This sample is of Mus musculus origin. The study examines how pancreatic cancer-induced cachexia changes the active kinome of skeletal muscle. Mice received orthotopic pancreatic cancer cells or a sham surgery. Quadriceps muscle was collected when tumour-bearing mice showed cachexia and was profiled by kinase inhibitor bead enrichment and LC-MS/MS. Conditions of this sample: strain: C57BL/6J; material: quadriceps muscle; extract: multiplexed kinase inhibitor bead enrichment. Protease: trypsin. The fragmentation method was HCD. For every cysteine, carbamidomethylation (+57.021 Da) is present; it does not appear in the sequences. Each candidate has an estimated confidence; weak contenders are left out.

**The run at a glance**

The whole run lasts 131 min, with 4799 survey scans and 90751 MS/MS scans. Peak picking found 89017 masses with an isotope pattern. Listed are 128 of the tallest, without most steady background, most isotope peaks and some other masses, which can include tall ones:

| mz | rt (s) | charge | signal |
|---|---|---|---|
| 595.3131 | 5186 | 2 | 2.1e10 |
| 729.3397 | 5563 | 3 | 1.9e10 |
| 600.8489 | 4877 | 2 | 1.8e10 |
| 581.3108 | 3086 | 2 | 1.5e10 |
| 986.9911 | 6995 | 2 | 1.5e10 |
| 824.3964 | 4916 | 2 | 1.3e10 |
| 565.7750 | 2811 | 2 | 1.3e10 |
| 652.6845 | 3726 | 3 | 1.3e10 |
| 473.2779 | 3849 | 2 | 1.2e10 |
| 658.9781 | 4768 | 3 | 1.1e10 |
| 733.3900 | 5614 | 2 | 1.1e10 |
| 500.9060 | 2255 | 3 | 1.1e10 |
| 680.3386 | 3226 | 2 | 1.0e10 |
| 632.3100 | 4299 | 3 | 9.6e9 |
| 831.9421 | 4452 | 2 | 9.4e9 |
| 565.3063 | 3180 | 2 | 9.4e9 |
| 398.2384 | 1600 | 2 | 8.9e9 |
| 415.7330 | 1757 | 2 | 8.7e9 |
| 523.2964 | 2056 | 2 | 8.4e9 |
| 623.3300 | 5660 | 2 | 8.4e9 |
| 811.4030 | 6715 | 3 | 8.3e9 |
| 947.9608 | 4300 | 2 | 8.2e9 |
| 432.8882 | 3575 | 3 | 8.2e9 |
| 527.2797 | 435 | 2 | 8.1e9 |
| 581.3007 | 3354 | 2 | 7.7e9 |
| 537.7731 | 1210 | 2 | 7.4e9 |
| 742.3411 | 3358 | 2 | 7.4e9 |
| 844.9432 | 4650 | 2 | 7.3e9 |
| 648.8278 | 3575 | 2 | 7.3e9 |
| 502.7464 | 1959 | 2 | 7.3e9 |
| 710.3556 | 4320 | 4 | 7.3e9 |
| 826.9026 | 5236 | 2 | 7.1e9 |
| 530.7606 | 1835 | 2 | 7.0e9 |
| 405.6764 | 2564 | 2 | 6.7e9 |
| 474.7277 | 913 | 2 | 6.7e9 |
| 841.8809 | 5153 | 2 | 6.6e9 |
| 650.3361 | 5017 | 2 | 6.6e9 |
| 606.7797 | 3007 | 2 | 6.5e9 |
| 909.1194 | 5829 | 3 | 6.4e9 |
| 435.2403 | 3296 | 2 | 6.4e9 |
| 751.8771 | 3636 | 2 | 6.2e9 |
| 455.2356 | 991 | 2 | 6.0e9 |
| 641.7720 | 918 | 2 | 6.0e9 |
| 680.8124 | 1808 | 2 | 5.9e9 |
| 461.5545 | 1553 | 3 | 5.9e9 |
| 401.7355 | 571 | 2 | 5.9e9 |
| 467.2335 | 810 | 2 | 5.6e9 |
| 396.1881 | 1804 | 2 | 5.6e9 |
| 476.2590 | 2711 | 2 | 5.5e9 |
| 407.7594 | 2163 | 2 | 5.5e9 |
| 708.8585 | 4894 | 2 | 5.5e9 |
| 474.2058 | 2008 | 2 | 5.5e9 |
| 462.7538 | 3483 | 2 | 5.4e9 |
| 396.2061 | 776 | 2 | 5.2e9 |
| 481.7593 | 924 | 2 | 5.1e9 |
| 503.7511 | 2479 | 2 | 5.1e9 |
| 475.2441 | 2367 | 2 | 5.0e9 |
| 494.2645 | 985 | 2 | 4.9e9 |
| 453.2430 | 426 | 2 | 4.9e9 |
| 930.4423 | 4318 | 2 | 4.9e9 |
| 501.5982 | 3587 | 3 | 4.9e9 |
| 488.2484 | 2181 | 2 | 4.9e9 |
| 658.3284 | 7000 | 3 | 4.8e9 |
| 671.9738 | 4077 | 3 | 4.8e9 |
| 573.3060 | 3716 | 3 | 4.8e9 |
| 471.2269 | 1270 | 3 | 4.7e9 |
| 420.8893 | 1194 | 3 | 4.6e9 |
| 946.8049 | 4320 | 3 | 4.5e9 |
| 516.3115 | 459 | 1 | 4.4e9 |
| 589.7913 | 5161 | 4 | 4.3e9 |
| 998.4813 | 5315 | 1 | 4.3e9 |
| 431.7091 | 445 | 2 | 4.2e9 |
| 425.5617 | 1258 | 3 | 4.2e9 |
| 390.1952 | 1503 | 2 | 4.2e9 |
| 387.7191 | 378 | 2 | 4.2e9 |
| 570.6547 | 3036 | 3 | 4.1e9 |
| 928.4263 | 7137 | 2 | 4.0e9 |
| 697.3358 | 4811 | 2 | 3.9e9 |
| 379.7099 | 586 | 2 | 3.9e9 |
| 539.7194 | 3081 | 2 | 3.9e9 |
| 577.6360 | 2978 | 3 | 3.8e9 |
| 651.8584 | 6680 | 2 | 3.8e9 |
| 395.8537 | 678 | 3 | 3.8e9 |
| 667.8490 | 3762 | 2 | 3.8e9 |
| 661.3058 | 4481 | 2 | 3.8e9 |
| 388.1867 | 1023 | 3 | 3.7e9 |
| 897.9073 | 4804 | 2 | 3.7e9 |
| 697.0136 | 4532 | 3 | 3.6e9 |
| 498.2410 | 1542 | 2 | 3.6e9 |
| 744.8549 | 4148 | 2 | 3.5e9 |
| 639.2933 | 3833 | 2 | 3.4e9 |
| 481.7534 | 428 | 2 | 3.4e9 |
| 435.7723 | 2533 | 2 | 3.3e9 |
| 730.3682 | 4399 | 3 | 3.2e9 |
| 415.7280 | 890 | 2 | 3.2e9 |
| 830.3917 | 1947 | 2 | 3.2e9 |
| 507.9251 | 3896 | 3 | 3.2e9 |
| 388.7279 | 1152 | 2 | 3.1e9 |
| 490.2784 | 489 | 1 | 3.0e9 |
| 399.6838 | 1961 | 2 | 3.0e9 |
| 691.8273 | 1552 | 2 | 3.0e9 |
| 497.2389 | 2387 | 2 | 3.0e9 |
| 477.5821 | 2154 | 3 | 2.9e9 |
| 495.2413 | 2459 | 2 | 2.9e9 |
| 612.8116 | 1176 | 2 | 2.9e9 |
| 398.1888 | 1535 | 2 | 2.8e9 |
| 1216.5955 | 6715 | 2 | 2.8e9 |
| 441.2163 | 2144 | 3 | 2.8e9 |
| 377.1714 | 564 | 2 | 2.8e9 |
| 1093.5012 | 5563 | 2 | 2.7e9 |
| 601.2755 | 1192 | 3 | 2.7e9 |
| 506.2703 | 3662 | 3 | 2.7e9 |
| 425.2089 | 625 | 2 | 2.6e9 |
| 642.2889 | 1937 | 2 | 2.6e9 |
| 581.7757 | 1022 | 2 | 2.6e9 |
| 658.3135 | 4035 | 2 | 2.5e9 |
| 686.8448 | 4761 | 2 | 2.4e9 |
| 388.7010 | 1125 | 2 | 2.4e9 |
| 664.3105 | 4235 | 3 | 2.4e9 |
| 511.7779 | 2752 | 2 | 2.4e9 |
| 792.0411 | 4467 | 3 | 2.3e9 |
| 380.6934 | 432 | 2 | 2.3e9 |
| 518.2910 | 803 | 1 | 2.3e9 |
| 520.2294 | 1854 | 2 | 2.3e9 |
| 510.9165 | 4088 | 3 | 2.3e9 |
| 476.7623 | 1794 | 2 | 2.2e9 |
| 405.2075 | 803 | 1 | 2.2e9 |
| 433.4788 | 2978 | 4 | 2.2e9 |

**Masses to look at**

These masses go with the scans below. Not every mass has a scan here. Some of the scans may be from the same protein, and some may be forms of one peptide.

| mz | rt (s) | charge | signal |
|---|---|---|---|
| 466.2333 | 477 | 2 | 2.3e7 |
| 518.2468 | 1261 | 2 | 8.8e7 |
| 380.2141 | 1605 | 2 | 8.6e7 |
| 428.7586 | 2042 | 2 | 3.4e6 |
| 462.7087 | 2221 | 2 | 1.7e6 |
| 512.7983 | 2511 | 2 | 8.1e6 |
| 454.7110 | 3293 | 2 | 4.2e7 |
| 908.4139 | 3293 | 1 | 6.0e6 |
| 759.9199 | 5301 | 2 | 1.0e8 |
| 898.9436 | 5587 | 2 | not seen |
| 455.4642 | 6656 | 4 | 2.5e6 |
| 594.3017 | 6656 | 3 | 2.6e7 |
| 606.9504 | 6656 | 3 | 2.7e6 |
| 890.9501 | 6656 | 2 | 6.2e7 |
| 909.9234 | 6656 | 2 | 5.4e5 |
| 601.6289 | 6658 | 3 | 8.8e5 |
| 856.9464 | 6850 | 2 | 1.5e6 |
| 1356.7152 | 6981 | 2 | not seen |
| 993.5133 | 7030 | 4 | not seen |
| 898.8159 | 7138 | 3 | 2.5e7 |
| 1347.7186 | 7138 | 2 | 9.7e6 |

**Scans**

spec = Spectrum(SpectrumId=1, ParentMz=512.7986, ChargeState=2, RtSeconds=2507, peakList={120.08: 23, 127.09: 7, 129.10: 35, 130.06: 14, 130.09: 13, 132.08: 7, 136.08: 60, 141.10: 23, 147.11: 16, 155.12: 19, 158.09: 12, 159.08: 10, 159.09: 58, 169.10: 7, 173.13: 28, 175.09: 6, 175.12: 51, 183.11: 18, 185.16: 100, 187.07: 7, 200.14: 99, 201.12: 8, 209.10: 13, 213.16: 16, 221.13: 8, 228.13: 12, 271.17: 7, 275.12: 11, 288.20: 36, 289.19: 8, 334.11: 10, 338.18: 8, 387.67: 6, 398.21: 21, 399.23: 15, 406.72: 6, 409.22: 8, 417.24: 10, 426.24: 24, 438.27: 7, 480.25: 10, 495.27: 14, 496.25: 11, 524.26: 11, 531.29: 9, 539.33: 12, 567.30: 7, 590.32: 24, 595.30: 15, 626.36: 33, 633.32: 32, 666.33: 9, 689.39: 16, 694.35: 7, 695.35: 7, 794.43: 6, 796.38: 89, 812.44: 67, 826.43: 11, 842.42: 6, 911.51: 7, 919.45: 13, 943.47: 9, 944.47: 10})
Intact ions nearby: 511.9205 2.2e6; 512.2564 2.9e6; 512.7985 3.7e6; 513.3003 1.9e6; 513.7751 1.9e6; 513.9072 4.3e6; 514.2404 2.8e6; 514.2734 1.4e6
Candidates:
1. LVWSIHAAK, 0.99
From: Nebulin (Neb, A0A571BF58)
Peak annotations:
ion	m/z
y(1)-H2O	129.10
y(1)-NH3	130.09
y(1)	147.11
Imm-W	159.09
a(2)	185.16
y(2)-H2O	200.14
y(2)-NH3	201.12
b(2)	213.16
y(3)-H2O	271.17
y(3)	289.19
SIH internal	338.18
y(7)-NH3++	398.21
b(3)	399.23
y(7)++	406.72
y(4)-NH3	409.22
y(4)	426.24
WSIH internal	524.26
y(5)	539.33
y(6)	626.36
y(7)-H2O	794.43
y(7)	812.44
y(8)	911.51

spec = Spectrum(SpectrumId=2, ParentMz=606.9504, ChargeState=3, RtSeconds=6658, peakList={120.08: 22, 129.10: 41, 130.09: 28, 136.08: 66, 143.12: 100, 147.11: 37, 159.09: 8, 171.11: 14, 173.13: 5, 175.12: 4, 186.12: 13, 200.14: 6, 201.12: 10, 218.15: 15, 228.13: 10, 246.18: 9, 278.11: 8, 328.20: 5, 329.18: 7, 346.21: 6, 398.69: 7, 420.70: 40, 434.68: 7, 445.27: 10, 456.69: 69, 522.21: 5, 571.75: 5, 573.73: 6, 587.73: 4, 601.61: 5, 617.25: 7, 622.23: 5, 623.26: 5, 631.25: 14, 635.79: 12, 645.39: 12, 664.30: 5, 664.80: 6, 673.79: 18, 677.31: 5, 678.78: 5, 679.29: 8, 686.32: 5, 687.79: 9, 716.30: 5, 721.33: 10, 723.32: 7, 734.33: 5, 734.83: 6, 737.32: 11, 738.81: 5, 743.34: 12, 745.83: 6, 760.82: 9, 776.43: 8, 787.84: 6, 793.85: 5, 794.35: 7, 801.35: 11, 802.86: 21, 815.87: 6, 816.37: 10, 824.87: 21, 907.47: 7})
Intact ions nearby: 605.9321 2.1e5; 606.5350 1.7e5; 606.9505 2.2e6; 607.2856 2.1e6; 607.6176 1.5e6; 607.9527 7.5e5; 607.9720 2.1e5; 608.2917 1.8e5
Candidates:
1. GIYNTPLDMMSIVQAK with a calcium ion in place of two protons (+37.947 Da) (unlocalised), 0.90
From: Nebulin (Neb, A0A571BF58)
Peak annotations:
ion	m/z
y(1)-H2O	129.10
y(1)-NH3	130.09
Imm-Y	136.08
a(2)	143.12
y(1)	147.11
b(2)	171.11
y(2)-H2O	200.14
y(2)-NH3	201.12
y(2)	218.15
VQ internal	228.13
YN internal	278.11
y(3)-H2O	328.20
y(3)-NH3	329.18
y(3)	346.21
y(4)	445.27
y(9)-NH3++	522.21
y(11)++	635.79
y(6)	645.39
y(12)-H2O++	677.31
y(12)++	686.32
y(13)-H2O++	734.33
y(13)-NH3++	734.83
y(13)++	743.34
y(7)	776.43
y(14)-H2O++	815.87
y(14)-H2O++ isotope	816.37
y(14)++	824.87
y(8)	907.47

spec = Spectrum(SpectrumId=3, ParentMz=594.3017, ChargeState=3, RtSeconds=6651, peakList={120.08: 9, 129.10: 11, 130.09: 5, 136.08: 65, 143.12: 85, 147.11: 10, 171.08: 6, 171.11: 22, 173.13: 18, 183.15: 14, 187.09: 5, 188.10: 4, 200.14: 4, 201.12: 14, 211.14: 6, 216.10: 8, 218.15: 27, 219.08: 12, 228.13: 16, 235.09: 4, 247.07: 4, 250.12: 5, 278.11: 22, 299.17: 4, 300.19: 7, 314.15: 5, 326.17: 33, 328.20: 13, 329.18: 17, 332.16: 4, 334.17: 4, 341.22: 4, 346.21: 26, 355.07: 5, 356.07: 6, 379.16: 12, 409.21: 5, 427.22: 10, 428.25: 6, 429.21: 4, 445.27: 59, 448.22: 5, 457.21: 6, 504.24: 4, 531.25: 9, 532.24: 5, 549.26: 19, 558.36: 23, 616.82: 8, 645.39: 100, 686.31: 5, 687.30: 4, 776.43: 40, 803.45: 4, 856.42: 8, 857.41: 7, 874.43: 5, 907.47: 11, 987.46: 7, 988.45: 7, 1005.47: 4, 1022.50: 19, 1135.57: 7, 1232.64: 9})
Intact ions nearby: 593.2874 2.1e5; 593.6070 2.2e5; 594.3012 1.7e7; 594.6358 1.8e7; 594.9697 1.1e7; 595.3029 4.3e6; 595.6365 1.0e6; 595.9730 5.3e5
Relative to scan 2, this peptide measures about 37.95 Da lighter. The peaks in common include scan 2's b(2), y(1), y(2), y(3), y(4), y(6), y(7) and y(8). Moved by the same mass, divided by the ion's charge: scan 2's y(11)++ to 616.82.
Candidates:
1. GIYNTPLDMMSIVQAK, 0.99
From: Nebulin (Neb, A0A571BF58)
Peak annotations:
ion	m/z
y(1)-H2O	129.10
y(1)-NH3	130.09
Imm-Y	136.08
a(2)	143.12
y(1)	147.11
b(2)	171.11
PL-CO internal	183.15
NT-CO internal	188.10
y(2)-H2O	200.14
y(2)-NH3	201.12
PL internal	211.14
NT internal	216.10
y(2)	218.15
MS internal	219.08
VQ internal	228.13
DM internal	247.07
YN-CO internal	250.12
YN internal	278.11
VQA internal	299.17
SIV internal	300.19
MSI-H2O internal	314.15
PLD internal	326.17
y(3)-H2O	328.20
y(3)-NH3	329.18
MSI internal	332.16
b(3)	334.17
IVQ internal	341.22
y(3)	346.21
YNT internal	379.16
TPLD internal	427.22
y(4)-NH3	428.25
y(4)	445.27
b(4)	448.22
PLDM internal	457.21
b(5)-H2O	531.25
b(5)-NH3	532.24
b(5)	549.26
y(5)	558.36
y(11)++	616.82
y(6)	645.39
y(7)	776.43
b(8)-H2O	856.42
b(8)-NH3	857.41
b(8)	874.43
y(8)	907.47
b(9)-H2O	987.46
b(9)-NH3	988.45
b(9)	1005.47
y(9)	1022.50
y(10)	1135.57
y(11)	1232.64

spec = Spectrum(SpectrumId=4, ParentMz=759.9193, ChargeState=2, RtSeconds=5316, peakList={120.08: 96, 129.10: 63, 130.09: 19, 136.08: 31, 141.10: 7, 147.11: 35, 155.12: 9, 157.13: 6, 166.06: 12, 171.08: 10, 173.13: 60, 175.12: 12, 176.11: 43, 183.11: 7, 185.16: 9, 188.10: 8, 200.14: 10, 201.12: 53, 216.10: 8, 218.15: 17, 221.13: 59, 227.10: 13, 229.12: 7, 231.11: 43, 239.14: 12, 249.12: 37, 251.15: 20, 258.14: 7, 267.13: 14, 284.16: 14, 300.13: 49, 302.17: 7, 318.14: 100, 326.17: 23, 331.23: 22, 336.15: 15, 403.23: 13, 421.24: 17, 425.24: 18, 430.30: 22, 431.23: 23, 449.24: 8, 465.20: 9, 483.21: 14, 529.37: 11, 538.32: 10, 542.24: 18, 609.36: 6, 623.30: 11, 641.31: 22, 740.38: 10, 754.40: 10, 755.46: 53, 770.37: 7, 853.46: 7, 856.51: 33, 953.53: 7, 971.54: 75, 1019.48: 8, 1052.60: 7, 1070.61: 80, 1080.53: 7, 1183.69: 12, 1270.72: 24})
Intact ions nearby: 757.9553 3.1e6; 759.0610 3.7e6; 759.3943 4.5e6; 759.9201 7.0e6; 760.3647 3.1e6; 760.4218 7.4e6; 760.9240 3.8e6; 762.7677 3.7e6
Candidates:
1. FTSIVDTPEVVLAK, 0.99
From: Nebulin (Neb, A0A571BF58)
Peak annotations:
ion	m/z
Imm-F	120.08
y(1)-H2O	129.10
y(1)-NH3	130.09
y(1)	147.11
y(2)-H2O	200.14
y(2)-NH3	201.12
y(2)	218.15
a(2)	221.13
PE internal	227.10
EV internal	229.12
b(2)-H2O	231.11
b(2)	249.12
TSI-H2O internal	284.16
TSI internal	302.17
b(3)-H2O	318.14
PEV internal	326.17
y(3)	331.23
b(3)	336.15
a(4)	421.24
PEVV internal	425.24
y(4)	430.30
b(4)-H2O	431.23
b(4)	449.24
y(5)	529.37
PEVVL internal	538.32
PEVVLA internal	609.36
y(7)	755.46
y(8)	856.51
y(9)-H2O	953.53
y(9)	971.54
y(10)-H2O	1052.60
y(10)	1070.61
y(11)	1183.69
y(12)	1270.72

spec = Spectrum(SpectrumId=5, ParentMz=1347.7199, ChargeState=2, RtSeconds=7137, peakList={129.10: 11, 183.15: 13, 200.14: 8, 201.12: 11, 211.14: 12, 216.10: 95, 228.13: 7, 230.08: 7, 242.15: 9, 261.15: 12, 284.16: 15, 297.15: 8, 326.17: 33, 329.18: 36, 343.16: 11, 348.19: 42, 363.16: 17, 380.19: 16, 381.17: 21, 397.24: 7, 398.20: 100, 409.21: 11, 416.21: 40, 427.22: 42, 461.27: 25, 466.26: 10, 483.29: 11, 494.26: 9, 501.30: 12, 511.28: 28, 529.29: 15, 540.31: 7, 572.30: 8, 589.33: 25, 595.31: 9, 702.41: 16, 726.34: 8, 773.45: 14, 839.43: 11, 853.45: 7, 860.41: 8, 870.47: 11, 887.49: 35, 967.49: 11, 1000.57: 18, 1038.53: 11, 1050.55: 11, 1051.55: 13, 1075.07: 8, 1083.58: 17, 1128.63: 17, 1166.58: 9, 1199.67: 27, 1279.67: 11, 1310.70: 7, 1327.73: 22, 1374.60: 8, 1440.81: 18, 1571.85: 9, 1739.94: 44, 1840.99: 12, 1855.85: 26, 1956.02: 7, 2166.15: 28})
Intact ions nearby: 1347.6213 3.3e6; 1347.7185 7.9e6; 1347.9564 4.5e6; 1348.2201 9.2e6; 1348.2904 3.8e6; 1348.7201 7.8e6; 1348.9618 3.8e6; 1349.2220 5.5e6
Candidates:
1. TNISLPLDTPAMLQAQINALQISNK, 0.99
From: Nebulin (Neb, A0A571BF58)
Peak annotations:
ion	m/z
y(1)-H2O	129.10
LP-CO internal	183.15
NI-CO internal	200.14
IS internal	201.12
LP internal	211.14
b(2)	216.10
NI internal	228.13
LQ internal	242.15
y(2)	261.15
PLD internal	326.17
b(3)	329.18
y(3)	348.19
b(4)-H2O	398.20
b(4)	416.21
PLDT internal	427.22
y(4)	461.27
a(5)	501.30
b(5)-H2O	511.28
b(5)	529.29
y(5)-NH3	572.30
y(5)	589.33
PLDTPA internal	595.31
y(6)	702.41
y(7)	773.45
y(16)++	870.47
y(8)	887.49
y(9)	1000.57
y(20)-NH3++	1075.07
y(20)++	1083.58
y(10)	1128.63
y(11)	1199.67
y(12)-NH3	1310.70
y(12)	1327.73
y(13)	1440.81
y(14)	1571.85
y(16)	1739.94
y(17)	1840.99
y(18)	1956.02
y(20)	2166.15

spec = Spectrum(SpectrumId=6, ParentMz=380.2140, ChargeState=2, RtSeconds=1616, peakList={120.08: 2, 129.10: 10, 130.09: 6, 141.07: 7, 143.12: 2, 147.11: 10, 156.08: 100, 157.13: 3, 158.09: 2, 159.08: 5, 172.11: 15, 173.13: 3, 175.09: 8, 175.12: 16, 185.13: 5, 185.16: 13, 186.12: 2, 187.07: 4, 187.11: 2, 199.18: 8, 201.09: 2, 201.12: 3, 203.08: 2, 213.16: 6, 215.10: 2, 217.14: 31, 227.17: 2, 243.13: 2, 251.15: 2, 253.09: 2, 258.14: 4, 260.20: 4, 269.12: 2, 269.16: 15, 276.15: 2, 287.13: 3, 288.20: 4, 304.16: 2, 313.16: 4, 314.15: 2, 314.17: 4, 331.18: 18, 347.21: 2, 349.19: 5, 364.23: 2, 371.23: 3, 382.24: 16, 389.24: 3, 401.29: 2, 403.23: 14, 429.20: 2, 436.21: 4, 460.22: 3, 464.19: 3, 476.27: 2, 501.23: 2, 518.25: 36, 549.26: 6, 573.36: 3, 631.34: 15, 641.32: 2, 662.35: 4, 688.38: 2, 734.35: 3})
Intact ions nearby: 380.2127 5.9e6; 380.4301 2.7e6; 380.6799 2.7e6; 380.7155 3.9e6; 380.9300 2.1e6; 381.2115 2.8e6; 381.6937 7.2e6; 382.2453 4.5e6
Candidates:
1. ADAIEIK, 0.90
From: Nebulin (Neb, A0A571BF58)
Peak annotations:
ion	m/z
y(1)-H2O	129.10
y(1)-NH3	130.09
y(1)	147.11
a(2)	159.08
b(2)	187.07
y(2)	260.20
y(3)-H2O	371.23
y(3)	389.24
y(5)	573.36
y(6)	688.38

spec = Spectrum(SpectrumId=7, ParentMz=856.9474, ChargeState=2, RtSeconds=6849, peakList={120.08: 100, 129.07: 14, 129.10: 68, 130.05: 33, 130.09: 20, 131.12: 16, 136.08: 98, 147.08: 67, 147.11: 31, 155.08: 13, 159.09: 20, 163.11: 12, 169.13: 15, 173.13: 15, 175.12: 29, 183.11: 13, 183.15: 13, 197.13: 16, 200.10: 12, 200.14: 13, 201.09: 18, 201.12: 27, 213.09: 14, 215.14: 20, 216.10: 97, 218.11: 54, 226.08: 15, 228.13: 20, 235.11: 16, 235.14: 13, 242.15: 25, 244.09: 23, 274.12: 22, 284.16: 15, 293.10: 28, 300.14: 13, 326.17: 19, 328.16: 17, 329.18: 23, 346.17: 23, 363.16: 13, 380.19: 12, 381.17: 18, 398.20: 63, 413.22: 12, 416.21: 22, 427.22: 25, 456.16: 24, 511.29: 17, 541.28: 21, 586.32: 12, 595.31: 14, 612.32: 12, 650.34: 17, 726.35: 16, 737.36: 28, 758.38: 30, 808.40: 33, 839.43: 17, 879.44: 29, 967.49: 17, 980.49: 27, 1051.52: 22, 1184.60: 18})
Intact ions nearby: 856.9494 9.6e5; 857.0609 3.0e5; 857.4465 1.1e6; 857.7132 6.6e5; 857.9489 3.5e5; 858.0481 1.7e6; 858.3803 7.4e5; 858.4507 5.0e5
Compared with scan 5, this peptide measures about 981.54 Da lighter. Recurring here: scan 5's b(2), b(3) and b(4). Moved by the same mass: scan 5's y(12) to 346.17 (y(3) here), y(16) to 758.38 (y(7) here), y(20) to 1184.60 (y(11) here).
Candidates:
1. TNISLPLDTPAMLQAQ, 0.99
From: Nebulin (Neb, A0A571BF58)
Peak annotations:
ion	m/z
y(1)-H2O	129.07
y(1)-NH3	130.05
y(1)	147.08
y(2)-H2O	200.10
y(2)-NH3	201.09
b(2)	216.10
y(2)	218.11
PAM internal	300.14
PLD internal	326.17
y(3)-H2O	328.16
b(3)	329.18
y(3)	346.17
b(4)-H2O	398.20
PAML internal	413.22
b(4)	416.21
PLDT internal	427.22
b(5)-H2O	511.29
PAMLQ internal	541.28
PLDTPA internal	595.31
PAMLQA internal	612.32
y(7)	758.38
y(11)	1184.60

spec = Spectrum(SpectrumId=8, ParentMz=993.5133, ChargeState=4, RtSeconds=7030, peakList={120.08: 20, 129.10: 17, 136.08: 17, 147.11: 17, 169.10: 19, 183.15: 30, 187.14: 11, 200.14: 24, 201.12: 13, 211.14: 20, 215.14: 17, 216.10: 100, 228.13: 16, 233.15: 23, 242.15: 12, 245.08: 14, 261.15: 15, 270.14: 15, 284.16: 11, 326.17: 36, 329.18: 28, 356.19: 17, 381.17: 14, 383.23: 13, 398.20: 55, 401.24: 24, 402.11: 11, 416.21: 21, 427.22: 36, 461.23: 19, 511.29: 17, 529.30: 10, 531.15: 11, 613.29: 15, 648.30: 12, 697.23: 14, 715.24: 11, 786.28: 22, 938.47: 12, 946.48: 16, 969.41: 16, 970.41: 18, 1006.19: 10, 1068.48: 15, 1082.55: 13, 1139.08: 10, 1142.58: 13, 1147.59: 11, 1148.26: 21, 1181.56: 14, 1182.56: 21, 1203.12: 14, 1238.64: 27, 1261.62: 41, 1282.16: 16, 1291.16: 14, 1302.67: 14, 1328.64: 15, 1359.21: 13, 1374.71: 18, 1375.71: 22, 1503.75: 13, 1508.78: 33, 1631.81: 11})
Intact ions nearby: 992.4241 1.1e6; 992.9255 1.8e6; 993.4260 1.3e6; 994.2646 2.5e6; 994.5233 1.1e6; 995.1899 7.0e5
Against scan 5, this peptide measures about 1276.60 Da heavier. Shared peaks include that scan's b(2), b(3), b(4) and b(5). Moved by the same mass, divided by the ion's charge: that scan's y(16)++ to 1508.78 (y(26)++ here).
Candidates:
1. TNISLPLDTPAMLQAQINALQISNKLYQKDWDEAK, 0.90
From: Nebulin (Neb, A0A571BF58)
Peak annotations:
ion	m/z
y(1)-H2O	129.10
Imm-Y	136.08
y(1)	147.11
y(2)-H2O	200.14
y(2)-NH3	201.12
b(2)	216.10
TPA internal	270.14
PLD internal	326.17
b(3)	329.18
QIN internal	356.19
b(4)-H2O	398.20
b(4)	416.21
PLDT internal	427.22
b(5)-H2O	511.29
b(5)	529.30
y(5)	648.30
b(9)-NH3	938.47
y(26)+++	1006.19
y(18)++	1082.55
y(19)++	1139.08
y(30)+++	1148.26
y(20)++	1203.12
y(21)++	1238.64
y(22)++	1302.67
y(23)++	1359.21
y(26)++	1508.78

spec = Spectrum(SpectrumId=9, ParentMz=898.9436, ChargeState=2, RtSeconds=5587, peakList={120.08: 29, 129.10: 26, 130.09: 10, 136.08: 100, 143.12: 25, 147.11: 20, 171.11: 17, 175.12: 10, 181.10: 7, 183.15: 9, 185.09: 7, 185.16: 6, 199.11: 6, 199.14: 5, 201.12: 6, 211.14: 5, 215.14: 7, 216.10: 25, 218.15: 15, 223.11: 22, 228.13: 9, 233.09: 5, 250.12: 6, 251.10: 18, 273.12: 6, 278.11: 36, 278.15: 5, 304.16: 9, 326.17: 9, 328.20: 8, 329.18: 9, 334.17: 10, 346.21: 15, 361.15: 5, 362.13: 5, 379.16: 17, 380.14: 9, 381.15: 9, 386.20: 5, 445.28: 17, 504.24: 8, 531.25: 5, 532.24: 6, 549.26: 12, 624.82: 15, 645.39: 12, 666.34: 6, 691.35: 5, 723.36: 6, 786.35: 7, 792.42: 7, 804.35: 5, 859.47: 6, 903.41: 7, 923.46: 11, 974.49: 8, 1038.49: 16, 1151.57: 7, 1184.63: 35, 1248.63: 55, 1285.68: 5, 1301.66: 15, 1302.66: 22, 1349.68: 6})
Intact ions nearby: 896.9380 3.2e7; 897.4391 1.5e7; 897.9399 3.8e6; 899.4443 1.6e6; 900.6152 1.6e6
Relative to scan 3, this peptide measures about 15.99 Da heavier. Recurring here: that scan's b(2), b(3), b(5), y(1), y(2), y(3), y(4) and y(6). Moved by the same mass: that scan's y(7) to 792.42, y(8) to 923.46, y(9) to 1038.49, y(10) to 1151.57, y(11) to 1248.63.
Candidates:
1. GIYNTPLDMM[+15.9949]SIVQAK, 0.95
From: Nebulin (Neb, A0A571BF58)
Peak annotations:
ion	m/z
y(1)-H2O	129.10
y(1)-NH3	130.09
Imm-Y	136.08
a(2)	143.12
y(1)	147.11
b(2)	171.11
TP-H2O internal	181.10
PL-CO internal	183.15
TP internal	199.11
y(2)-NH3	201.12
PL internal	211.14
NT internal	216.10
y(2)	218.15
VQ internal	228.13
YN-CO internal	250.12
YN internal	278.11
PLD internal	326.17
y(3)-H2O	328.20
y(3)-NH3	329.18
b(3)	334.17
y(3)	346.21
YNT-H2O internal	361.15
YNT internal	379.16
y(4)	445.28
b(5)-H2O	531.25
b(5)-NH3	532.24
b(5)	549.26
y(11)++	624.82
y(6)	645.39
y(12)-H2O++	666.34
y(13)-H2O++	723.36
y(7)	792.42
y(8)-CH4SO	859.47
y(8)	923.46
y(9)-CH4SO	974.49
y(9)	1038.49
y(10)	1151.57
y(11)-CH4SO	1184.63
y(11)	1248.63
y(12)-CH4SO	1285.68
y(12)	1349.68

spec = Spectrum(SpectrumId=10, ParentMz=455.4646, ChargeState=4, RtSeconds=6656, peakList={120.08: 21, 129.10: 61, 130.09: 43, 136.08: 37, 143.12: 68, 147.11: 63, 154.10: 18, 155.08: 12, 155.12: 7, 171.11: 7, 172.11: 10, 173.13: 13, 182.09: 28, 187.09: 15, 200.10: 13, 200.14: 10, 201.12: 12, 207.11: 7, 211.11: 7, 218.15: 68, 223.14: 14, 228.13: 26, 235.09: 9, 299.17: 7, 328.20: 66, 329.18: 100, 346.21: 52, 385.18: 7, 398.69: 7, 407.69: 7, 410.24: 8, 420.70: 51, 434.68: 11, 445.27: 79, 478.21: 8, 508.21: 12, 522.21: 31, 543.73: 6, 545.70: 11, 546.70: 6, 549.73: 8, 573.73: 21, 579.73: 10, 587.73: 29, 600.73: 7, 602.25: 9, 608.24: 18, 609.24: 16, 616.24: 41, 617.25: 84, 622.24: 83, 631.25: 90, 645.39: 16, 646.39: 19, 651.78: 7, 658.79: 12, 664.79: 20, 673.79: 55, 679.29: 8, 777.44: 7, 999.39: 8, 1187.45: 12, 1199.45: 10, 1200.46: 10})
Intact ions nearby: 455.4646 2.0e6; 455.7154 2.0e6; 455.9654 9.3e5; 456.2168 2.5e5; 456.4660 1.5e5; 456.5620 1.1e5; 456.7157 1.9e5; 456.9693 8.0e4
Candidates:
1. GIYNTPLDMMSIVQAK, carrying a calcium ion in place of two protons (+37.947 Da) at an undetermined site, 0.40
From: Nebulin (Neb, A0A571BF58), if the peptide is right
Peak annotations:
ion	m/z
y(1)-H2O	129.10
y(1)-NH3	130.09
Imm-Y	136.08
a(2)	143.12
y(1)	147.11
b(2)	171.11
y(2)-H2O	200.14
y(2)-NH3	201.12
y(2)	218.15
y(4)++	223.14
VQA internal	299.17
y(3)-H2O	328.20
y(3)-NH3	329.18
y(3)	346.21
y(4)	445.27
y(9)-NH3++	522.21
y(6)	645.39

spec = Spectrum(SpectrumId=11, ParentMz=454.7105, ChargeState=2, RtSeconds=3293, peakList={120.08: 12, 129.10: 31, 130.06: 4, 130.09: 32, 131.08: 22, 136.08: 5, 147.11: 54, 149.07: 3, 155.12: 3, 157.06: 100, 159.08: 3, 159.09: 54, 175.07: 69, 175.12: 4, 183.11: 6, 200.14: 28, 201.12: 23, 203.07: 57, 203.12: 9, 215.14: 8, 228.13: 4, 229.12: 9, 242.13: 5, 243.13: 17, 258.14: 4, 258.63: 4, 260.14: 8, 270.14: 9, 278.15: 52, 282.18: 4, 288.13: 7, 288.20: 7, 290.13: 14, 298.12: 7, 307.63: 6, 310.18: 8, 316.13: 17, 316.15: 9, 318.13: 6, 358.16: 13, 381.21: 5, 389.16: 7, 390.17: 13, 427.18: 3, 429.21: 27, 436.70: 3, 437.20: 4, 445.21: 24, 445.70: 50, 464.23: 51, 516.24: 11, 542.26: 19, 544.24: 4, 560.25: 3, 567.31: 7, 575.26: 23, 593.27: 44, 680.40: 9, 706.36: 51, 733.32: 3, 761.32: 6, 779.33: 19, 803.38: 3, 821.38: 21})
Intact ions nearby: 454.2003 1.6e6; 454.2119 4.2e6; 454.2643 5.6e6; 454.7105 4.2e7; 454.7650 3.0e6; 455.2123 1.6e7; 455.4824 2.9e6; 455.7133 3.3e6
Candidates:
1. SDLEWMK, 0.99
From: Nebulin (Neb, A0A571BF58)
Peak annotations:
ion	m/z
y(1)-H2O	129.10
y(1)-NH3	130.09
y(1)	147.11
Imm-W	159.09
a(2)	175.07
DL-CO internal	201.12
b(2)	203.07
LE-CO internal	215.14
DL internal	229.12
LE internal	243.13
y(2)-H2O	260.14
y(2)	278.15
y(4)-H2O++	288.13
WM-CO internal	290.13
EW-H2O internal	298.12
EW internal	316.13
b(3)	316.15
WM internal	318.13
DLE internal	358.16
b(4)-H2O	427.18
LEW internal	429.21
parent-H2O++	445.70
y(3)	464.23
DLEW internal	544.24
LEWM internal	560.25
y(4)-H2O	575.26
y(4)	593.27
y(5)	706.36
y(6)-H2O	803.38
y(6)	821.38

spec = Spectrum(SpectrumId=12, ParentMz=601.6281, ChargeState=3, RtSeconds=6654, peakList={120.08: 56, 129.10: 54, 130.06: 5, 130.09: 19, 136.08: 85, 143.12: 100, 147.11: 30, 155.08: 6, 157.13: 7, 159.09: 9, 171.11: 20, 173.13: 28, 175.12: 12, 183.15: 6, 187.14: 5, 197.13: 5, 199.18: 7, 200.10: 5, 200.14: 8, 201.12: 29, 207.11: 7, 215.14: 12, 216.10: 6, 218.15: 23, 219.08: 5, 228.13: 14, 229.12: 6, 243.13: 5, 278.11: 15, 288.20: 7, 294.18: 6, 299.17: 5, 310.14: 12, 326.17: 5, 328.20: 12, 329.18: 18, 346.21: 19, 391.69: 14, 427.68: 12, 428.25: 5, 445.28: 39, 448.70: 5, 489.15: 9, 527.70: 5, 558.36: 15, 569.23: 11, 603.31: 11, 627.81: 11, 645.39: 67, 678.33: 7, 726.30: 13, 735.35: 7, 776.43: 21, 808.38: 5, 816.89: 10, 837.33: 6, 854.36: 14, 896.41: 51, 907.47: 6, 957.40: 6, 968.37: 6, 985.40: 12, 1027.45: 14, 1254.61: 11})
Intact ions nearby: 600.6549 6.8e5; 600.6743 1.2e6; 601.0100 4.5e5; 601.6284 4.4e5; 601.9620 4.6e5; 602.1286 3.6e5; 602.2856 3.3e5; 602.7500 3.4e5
Compared with scan 3, this peptide measures about 21.98 Da heavier. The peaks in common include that scan's y(1), y(2), y(3), y(4), y(5), y(6), y(7) and y(8). Shifted by that mass, divided by the ion's charge: scan 3's b(8) to 896.41, b(9) to 1027.45, y(11) to 1254.61, y(11)++ to 627.81.
Candidates:
1. GIYNTPLDMMSIVQAK plus a sodium ion in place of a proton (+21.982 Da), site not determined, 0.90
From: Nebulin (Neb, A0A571BF58)
Peak annotations:
ion	m/z
y(1)-H2O	129.10
y(1)-NH3	130.09
Imm-Y	136.08
a(2)	143.12
y(1)	147.11
b(2)	171.11
QA internal	200.10
y(2)-H2O	200.14
y(2)-NH3	201.12
NT internal	216.10
y(2)	218.15
MS internal	219.08
VQ internal	228.13
YN internal	278.11
VQA internal	299.17
y(3)-H2O	328.20
y(3)-NH3	329.18
y(3)	346.21
y(4)-NH3	428.25
y(4)	445.28
y(5)	558.36
y(11)++	627.81
y(6)	645.39
y(12)++	678.33
y(13)++	735.35
y(7)	776.43
y(14)-NH3++	808.38
y(14)++	816.89
b(8)	896.41
y(8)	907.47
b(9)	1027.45
y(11)	1254.61

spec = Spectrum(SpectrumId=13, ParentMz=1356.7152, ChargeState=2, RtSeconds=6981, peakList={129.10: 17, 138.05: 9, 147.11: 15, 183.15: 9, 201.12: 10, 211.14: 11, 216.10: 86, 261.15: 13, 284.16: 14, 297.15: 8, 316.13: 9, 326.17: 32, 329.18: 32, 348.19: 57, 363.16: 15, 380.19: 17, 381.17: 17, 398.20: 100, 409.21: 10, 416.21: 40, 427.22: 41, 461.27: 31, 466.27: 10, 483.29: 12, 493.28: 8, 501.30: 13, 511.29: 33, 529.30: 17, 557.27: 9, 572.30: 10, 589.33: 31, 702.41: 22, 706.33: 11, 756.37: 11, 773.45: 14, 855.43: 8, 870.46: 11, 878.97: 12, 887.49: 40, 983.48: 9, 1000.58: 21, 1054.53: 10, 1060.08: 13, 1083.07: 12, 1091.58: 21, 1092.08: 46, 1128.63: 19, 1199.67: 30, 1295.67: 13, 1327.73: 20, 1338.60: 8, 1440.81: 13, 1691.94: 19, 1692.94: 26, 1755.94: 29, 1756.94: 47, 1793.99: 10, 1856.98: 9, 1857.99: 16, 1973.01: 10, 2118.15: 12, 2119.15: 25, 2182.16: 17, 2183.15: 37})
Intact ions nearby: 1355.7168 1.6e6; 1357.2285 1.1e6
Candidates:
1. TNISLPLDTPAM[+15.9949]LQAQINALQISNK isolated at M+2, 0.75
2. TNISLPLDTP[+15.9949]AMLQAQINALQISNK isolated at M+2, 0.20
From: Nebulin (Neb, A0A571BF58)
Peak annotations under the best match:
ion	m/z
y(1)-H2O	129.10
y(1)	147.11
LP-CO internal	183.15
IS internal	201.12
LP internal	211.14
b(2)	216.10
y(2)	261.15
PAM[+15.9949] internal	316.13
PLD internal	326.17
b(3)	329.18
y(3)	348.19
b(4)-H2O	398.20
b(4)	416.21
PLDT internal	427.22
y(4)	461.27
a(5)	501.30
b(5)-H2O	511.29
b(5)	529.30
PAM[+15.9949]LQ internal	557.27
y(5)-NH3	572.30
y(5)	589.33
y(6)	702.41
y(7)	773.45
y(8)-NH3	870.46
y(8)	887.49
y(9)	1000.58
y(20)-NH3++	1083.07
y(20)++	1091.58
y(20)++ isotope	1092.08
y(10)	1128.63
y(11)	1199.67
y(12)	1327.73
y(13)	1440.81
y(16)-CH4SO	1691.94
y(16)-CH4SO isotope	1692.94
y(16)	1755.94
y(16) isotope	1756.94
y(17)	1856.98
y(17) isotope	1857.99
y(20)-CH4SO	2118.15
y(20)-CH4SO isotope	2119.15
y(20)	2182.16
y(20) isotope	2183.15

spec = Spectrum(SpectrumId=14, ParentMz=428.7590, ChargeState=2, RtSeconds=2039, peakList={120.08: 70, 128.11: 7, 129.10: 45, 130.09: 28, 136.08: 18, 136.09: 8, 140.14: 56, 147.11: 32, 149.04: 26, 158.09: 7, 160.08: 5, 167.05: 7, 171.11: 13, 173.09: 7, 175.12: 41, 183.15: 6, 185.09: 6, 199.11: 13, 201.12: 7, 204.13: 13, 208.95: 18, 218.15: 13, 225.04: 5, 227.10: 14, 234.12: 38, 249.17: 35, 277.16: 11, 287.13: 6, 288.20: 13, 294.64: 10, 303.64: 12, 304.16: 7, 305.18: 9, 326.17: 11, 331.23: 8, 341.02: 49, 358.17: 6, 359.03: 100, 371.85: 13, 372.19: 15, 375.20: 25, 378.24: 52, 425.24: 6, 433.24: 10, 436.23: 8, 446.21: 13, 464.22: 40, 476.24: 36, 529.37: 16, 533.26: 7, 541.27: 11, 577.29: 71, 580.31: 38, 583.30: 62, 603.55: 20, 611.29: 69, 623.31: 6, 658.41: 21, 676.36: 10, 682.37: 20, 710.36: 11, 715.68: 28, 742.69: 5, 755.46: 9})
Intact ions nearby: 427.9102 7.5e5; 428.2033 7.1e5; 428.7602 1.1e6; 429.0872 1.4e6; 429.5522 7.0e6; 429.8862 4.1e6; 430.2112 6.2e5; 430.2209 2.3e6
Against scan 4, the neutral mass is about 662.32 Da lighter. Shared peaks include that scan's y(1), y(2), y(3), y(5) and y(7).
Candidates:
1. TPEVVLAK, 0.99
From: Nebulin (Neb, A0A571BF58)
Peak annotations:
ion	m/z
y(1)-H2O	129.10
y(1)-NH3	130.09
y(1)	147.11
a(2)	171.11
b(2)	199.11
y(2)-NH3	201.12
y(2)	218.15
y(3)	331.23
y(7)++	378.24
y(5)	529.37
y(6)	658.41
y(7)	755.46

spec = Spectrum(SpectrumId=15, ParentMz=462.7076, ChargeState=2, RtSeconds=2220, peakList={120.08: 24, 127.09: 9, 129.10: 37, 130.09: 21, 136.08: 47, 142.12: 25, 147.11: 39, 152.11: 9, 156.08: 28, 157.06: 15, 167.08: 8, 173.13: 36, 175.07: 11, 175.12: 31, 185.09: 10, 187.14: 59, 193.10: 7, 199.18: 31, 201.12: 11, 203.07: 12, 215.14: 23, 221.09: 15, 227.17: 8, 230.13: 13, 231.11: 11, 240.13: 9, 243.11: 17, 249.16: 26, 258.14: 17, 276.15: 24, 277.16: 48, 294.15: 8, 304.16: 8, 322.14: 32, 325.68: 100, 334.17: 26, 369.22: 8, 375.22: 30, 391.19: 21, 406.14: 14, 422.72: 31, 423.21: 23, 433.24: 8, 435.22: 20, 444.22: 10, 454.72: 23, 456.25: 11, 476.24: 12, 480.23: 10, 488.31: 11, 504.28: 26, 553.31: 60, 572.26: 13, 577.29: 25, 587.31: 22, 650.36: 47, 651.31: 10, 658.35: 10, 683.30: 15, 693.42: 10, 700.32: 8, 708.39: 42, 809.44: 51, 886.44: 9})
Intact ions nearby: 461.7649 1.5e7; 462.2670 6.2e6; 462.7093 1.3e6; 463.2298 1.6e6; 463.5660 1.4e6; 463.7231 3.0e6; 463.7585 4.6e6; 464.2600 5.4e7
Against scan 11, the neutral mass is about 15.99 Da heavier. Shared peaks include scan 11's b(2) and y(1). Moved by the same mass: scan 11's y(2) to 294.15, y(3) to 480.23.
Candidates:
1. SDLEWM[+15.9949]K, 0.90
From: Nebulin (Neb, A0A571BF58)
Peak annotations:
ion	m/z
y(1)-H2O	129.10
y(1)-NH3	130.09
y(1)	147.11
a(2)	175.07
b(2)	203.07
y(2)	294.15
y(3)	480.23
y(5)-CH4SO	658.35

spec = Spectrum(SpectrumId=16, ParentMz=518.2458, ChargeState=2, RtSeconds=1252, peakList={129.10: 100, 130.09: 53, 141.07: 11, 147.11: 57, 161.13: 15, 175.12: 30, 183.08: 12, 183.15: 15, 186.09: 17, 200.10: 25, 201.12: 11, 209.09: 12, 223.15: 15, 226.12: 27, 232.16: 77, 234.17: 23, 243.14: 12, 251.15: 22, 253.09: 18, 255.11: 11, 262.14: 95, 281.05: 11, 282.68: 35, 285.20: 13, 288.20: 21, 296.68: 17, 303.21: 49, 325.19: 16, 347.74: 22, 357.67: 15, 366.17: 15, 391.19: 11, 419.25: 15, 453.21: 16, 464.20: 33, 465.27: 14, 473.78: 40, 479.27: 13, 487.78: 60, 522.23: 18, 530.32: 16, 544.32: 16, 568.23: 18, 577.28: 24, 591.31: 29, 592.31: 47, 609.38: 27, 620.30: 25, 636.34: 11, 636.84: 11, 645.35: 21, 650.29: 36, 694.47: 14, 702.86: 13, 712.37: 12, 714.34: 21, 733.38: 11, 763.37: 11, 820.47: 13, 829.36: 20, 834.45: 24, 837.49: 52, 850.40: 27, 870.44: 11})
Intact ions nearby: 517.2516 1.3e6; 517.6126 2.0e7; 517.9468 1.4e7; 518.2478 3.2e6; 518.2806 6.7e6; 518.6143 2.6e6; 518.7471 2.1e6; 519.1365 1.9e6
Candidates:
1. ANSLQMSER, 0.90
From: Nebulin (Neb, A0A571BF58)
Peak annotations:
ion	m/z
y(1)	175.12
b(2)	186.09
b(3)-H2O	255.11
y(3)	391.19
y(4)	522.23
y(5)	650.29
y(6)	763.37
y(7)	850.40
Apparently also in the isolation window: RKPLNIDHLSDDK, 3+, precursor 517.61. Ions: y(1) 147.11, y(2) 262.14, b(2) 285.20, y(4) 464.20, y(5) 577.28, b(5) 609.38, y(6) 714.34, y(7) 829.36, b(7) 837.49

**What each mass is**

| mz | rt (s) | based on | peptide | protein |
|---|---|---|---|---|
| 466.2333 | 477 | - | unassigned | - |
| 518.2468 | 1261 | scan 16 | ANSLQMSER | Neb |
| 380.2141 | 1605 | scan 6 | ADAIEIK | Neb |
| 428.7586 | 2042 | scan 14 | TPEVVLAK | Neb |
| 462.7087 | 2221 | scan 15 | SDLEWM[+15.9949]K | Neb |
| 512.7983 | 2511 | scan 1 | LVWSIHAAK | Neb |
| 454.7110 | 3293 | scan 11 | SDLEWMK | Neb |
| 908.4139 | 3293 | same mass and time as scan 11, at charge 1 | SDLEWMK | Neb |
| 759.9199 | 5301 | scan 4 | FTSIVDTPEVVLAK | Neb |
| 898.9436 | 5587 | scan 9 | GIYNTPLDMM[+15.9949]SIVQAK | Neb |
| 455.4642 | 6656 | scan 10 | GIYNTPLDMMSIVQAK with a calcium ion in place of two protons (+37.947 Da) (unlocalised) (only a guess) | Neb, if the peptide is right |
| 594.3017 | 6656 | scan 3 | GIYNTPLDMMSIVQAK | Neb |
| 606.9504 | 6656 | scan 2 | GIYNTPLDMMSIVQAK and a calcium ion in place of two protons (+37.947 Da), position not fixed by the fragments | Neb |
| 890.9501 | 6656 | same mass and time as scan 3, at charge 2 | GIYNTPLDMMSIVQAK | Neb |
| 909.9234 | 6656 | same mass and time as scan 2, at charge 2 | GIYNTPLDMMSIVQAK + a calcium ion in place of two protons (+37.947 Da) (site open) | Neb |
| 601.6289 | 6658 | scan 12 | GIYNTPLDMMSIVQAK, carrying a sodium ion in place of a proton (+21.982 Da) at an undetermined site | Neb |
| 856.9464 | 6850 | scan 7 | TNISLPLDTPAMLQAQ | Neb |
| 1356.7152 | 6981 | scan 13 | TNISLPLDTPAM[+15.9949]LQAQINALQISNK isolated at M+2 (site uncertain) | Neb |
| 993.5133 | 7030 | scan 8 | TNISLPLDTPAMLQAQINALQISNKLYQKDWDEAK | Neb |
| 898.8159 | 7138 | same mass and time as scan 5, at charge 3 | TNISLPLDTPAMLQAQINALQISNK | Neb |
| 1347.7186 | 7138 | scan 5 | TNISLPLDTPAMLQAQINALQISNK | Neb |

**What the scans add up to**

- Scans 1, 2, 3, 4, 5, 6, 7, 8, 9, 11, 12, 13, 14, 15 and 16: 10 peptides of Nebulin (Neb, A0A571BF58). These scans cover residues 4152-4174, 4185-4219, 4227-4233, 4270-4278, 4294-4309 and 4353-4359 of its 7523 residues. Scan 10 may belong here too.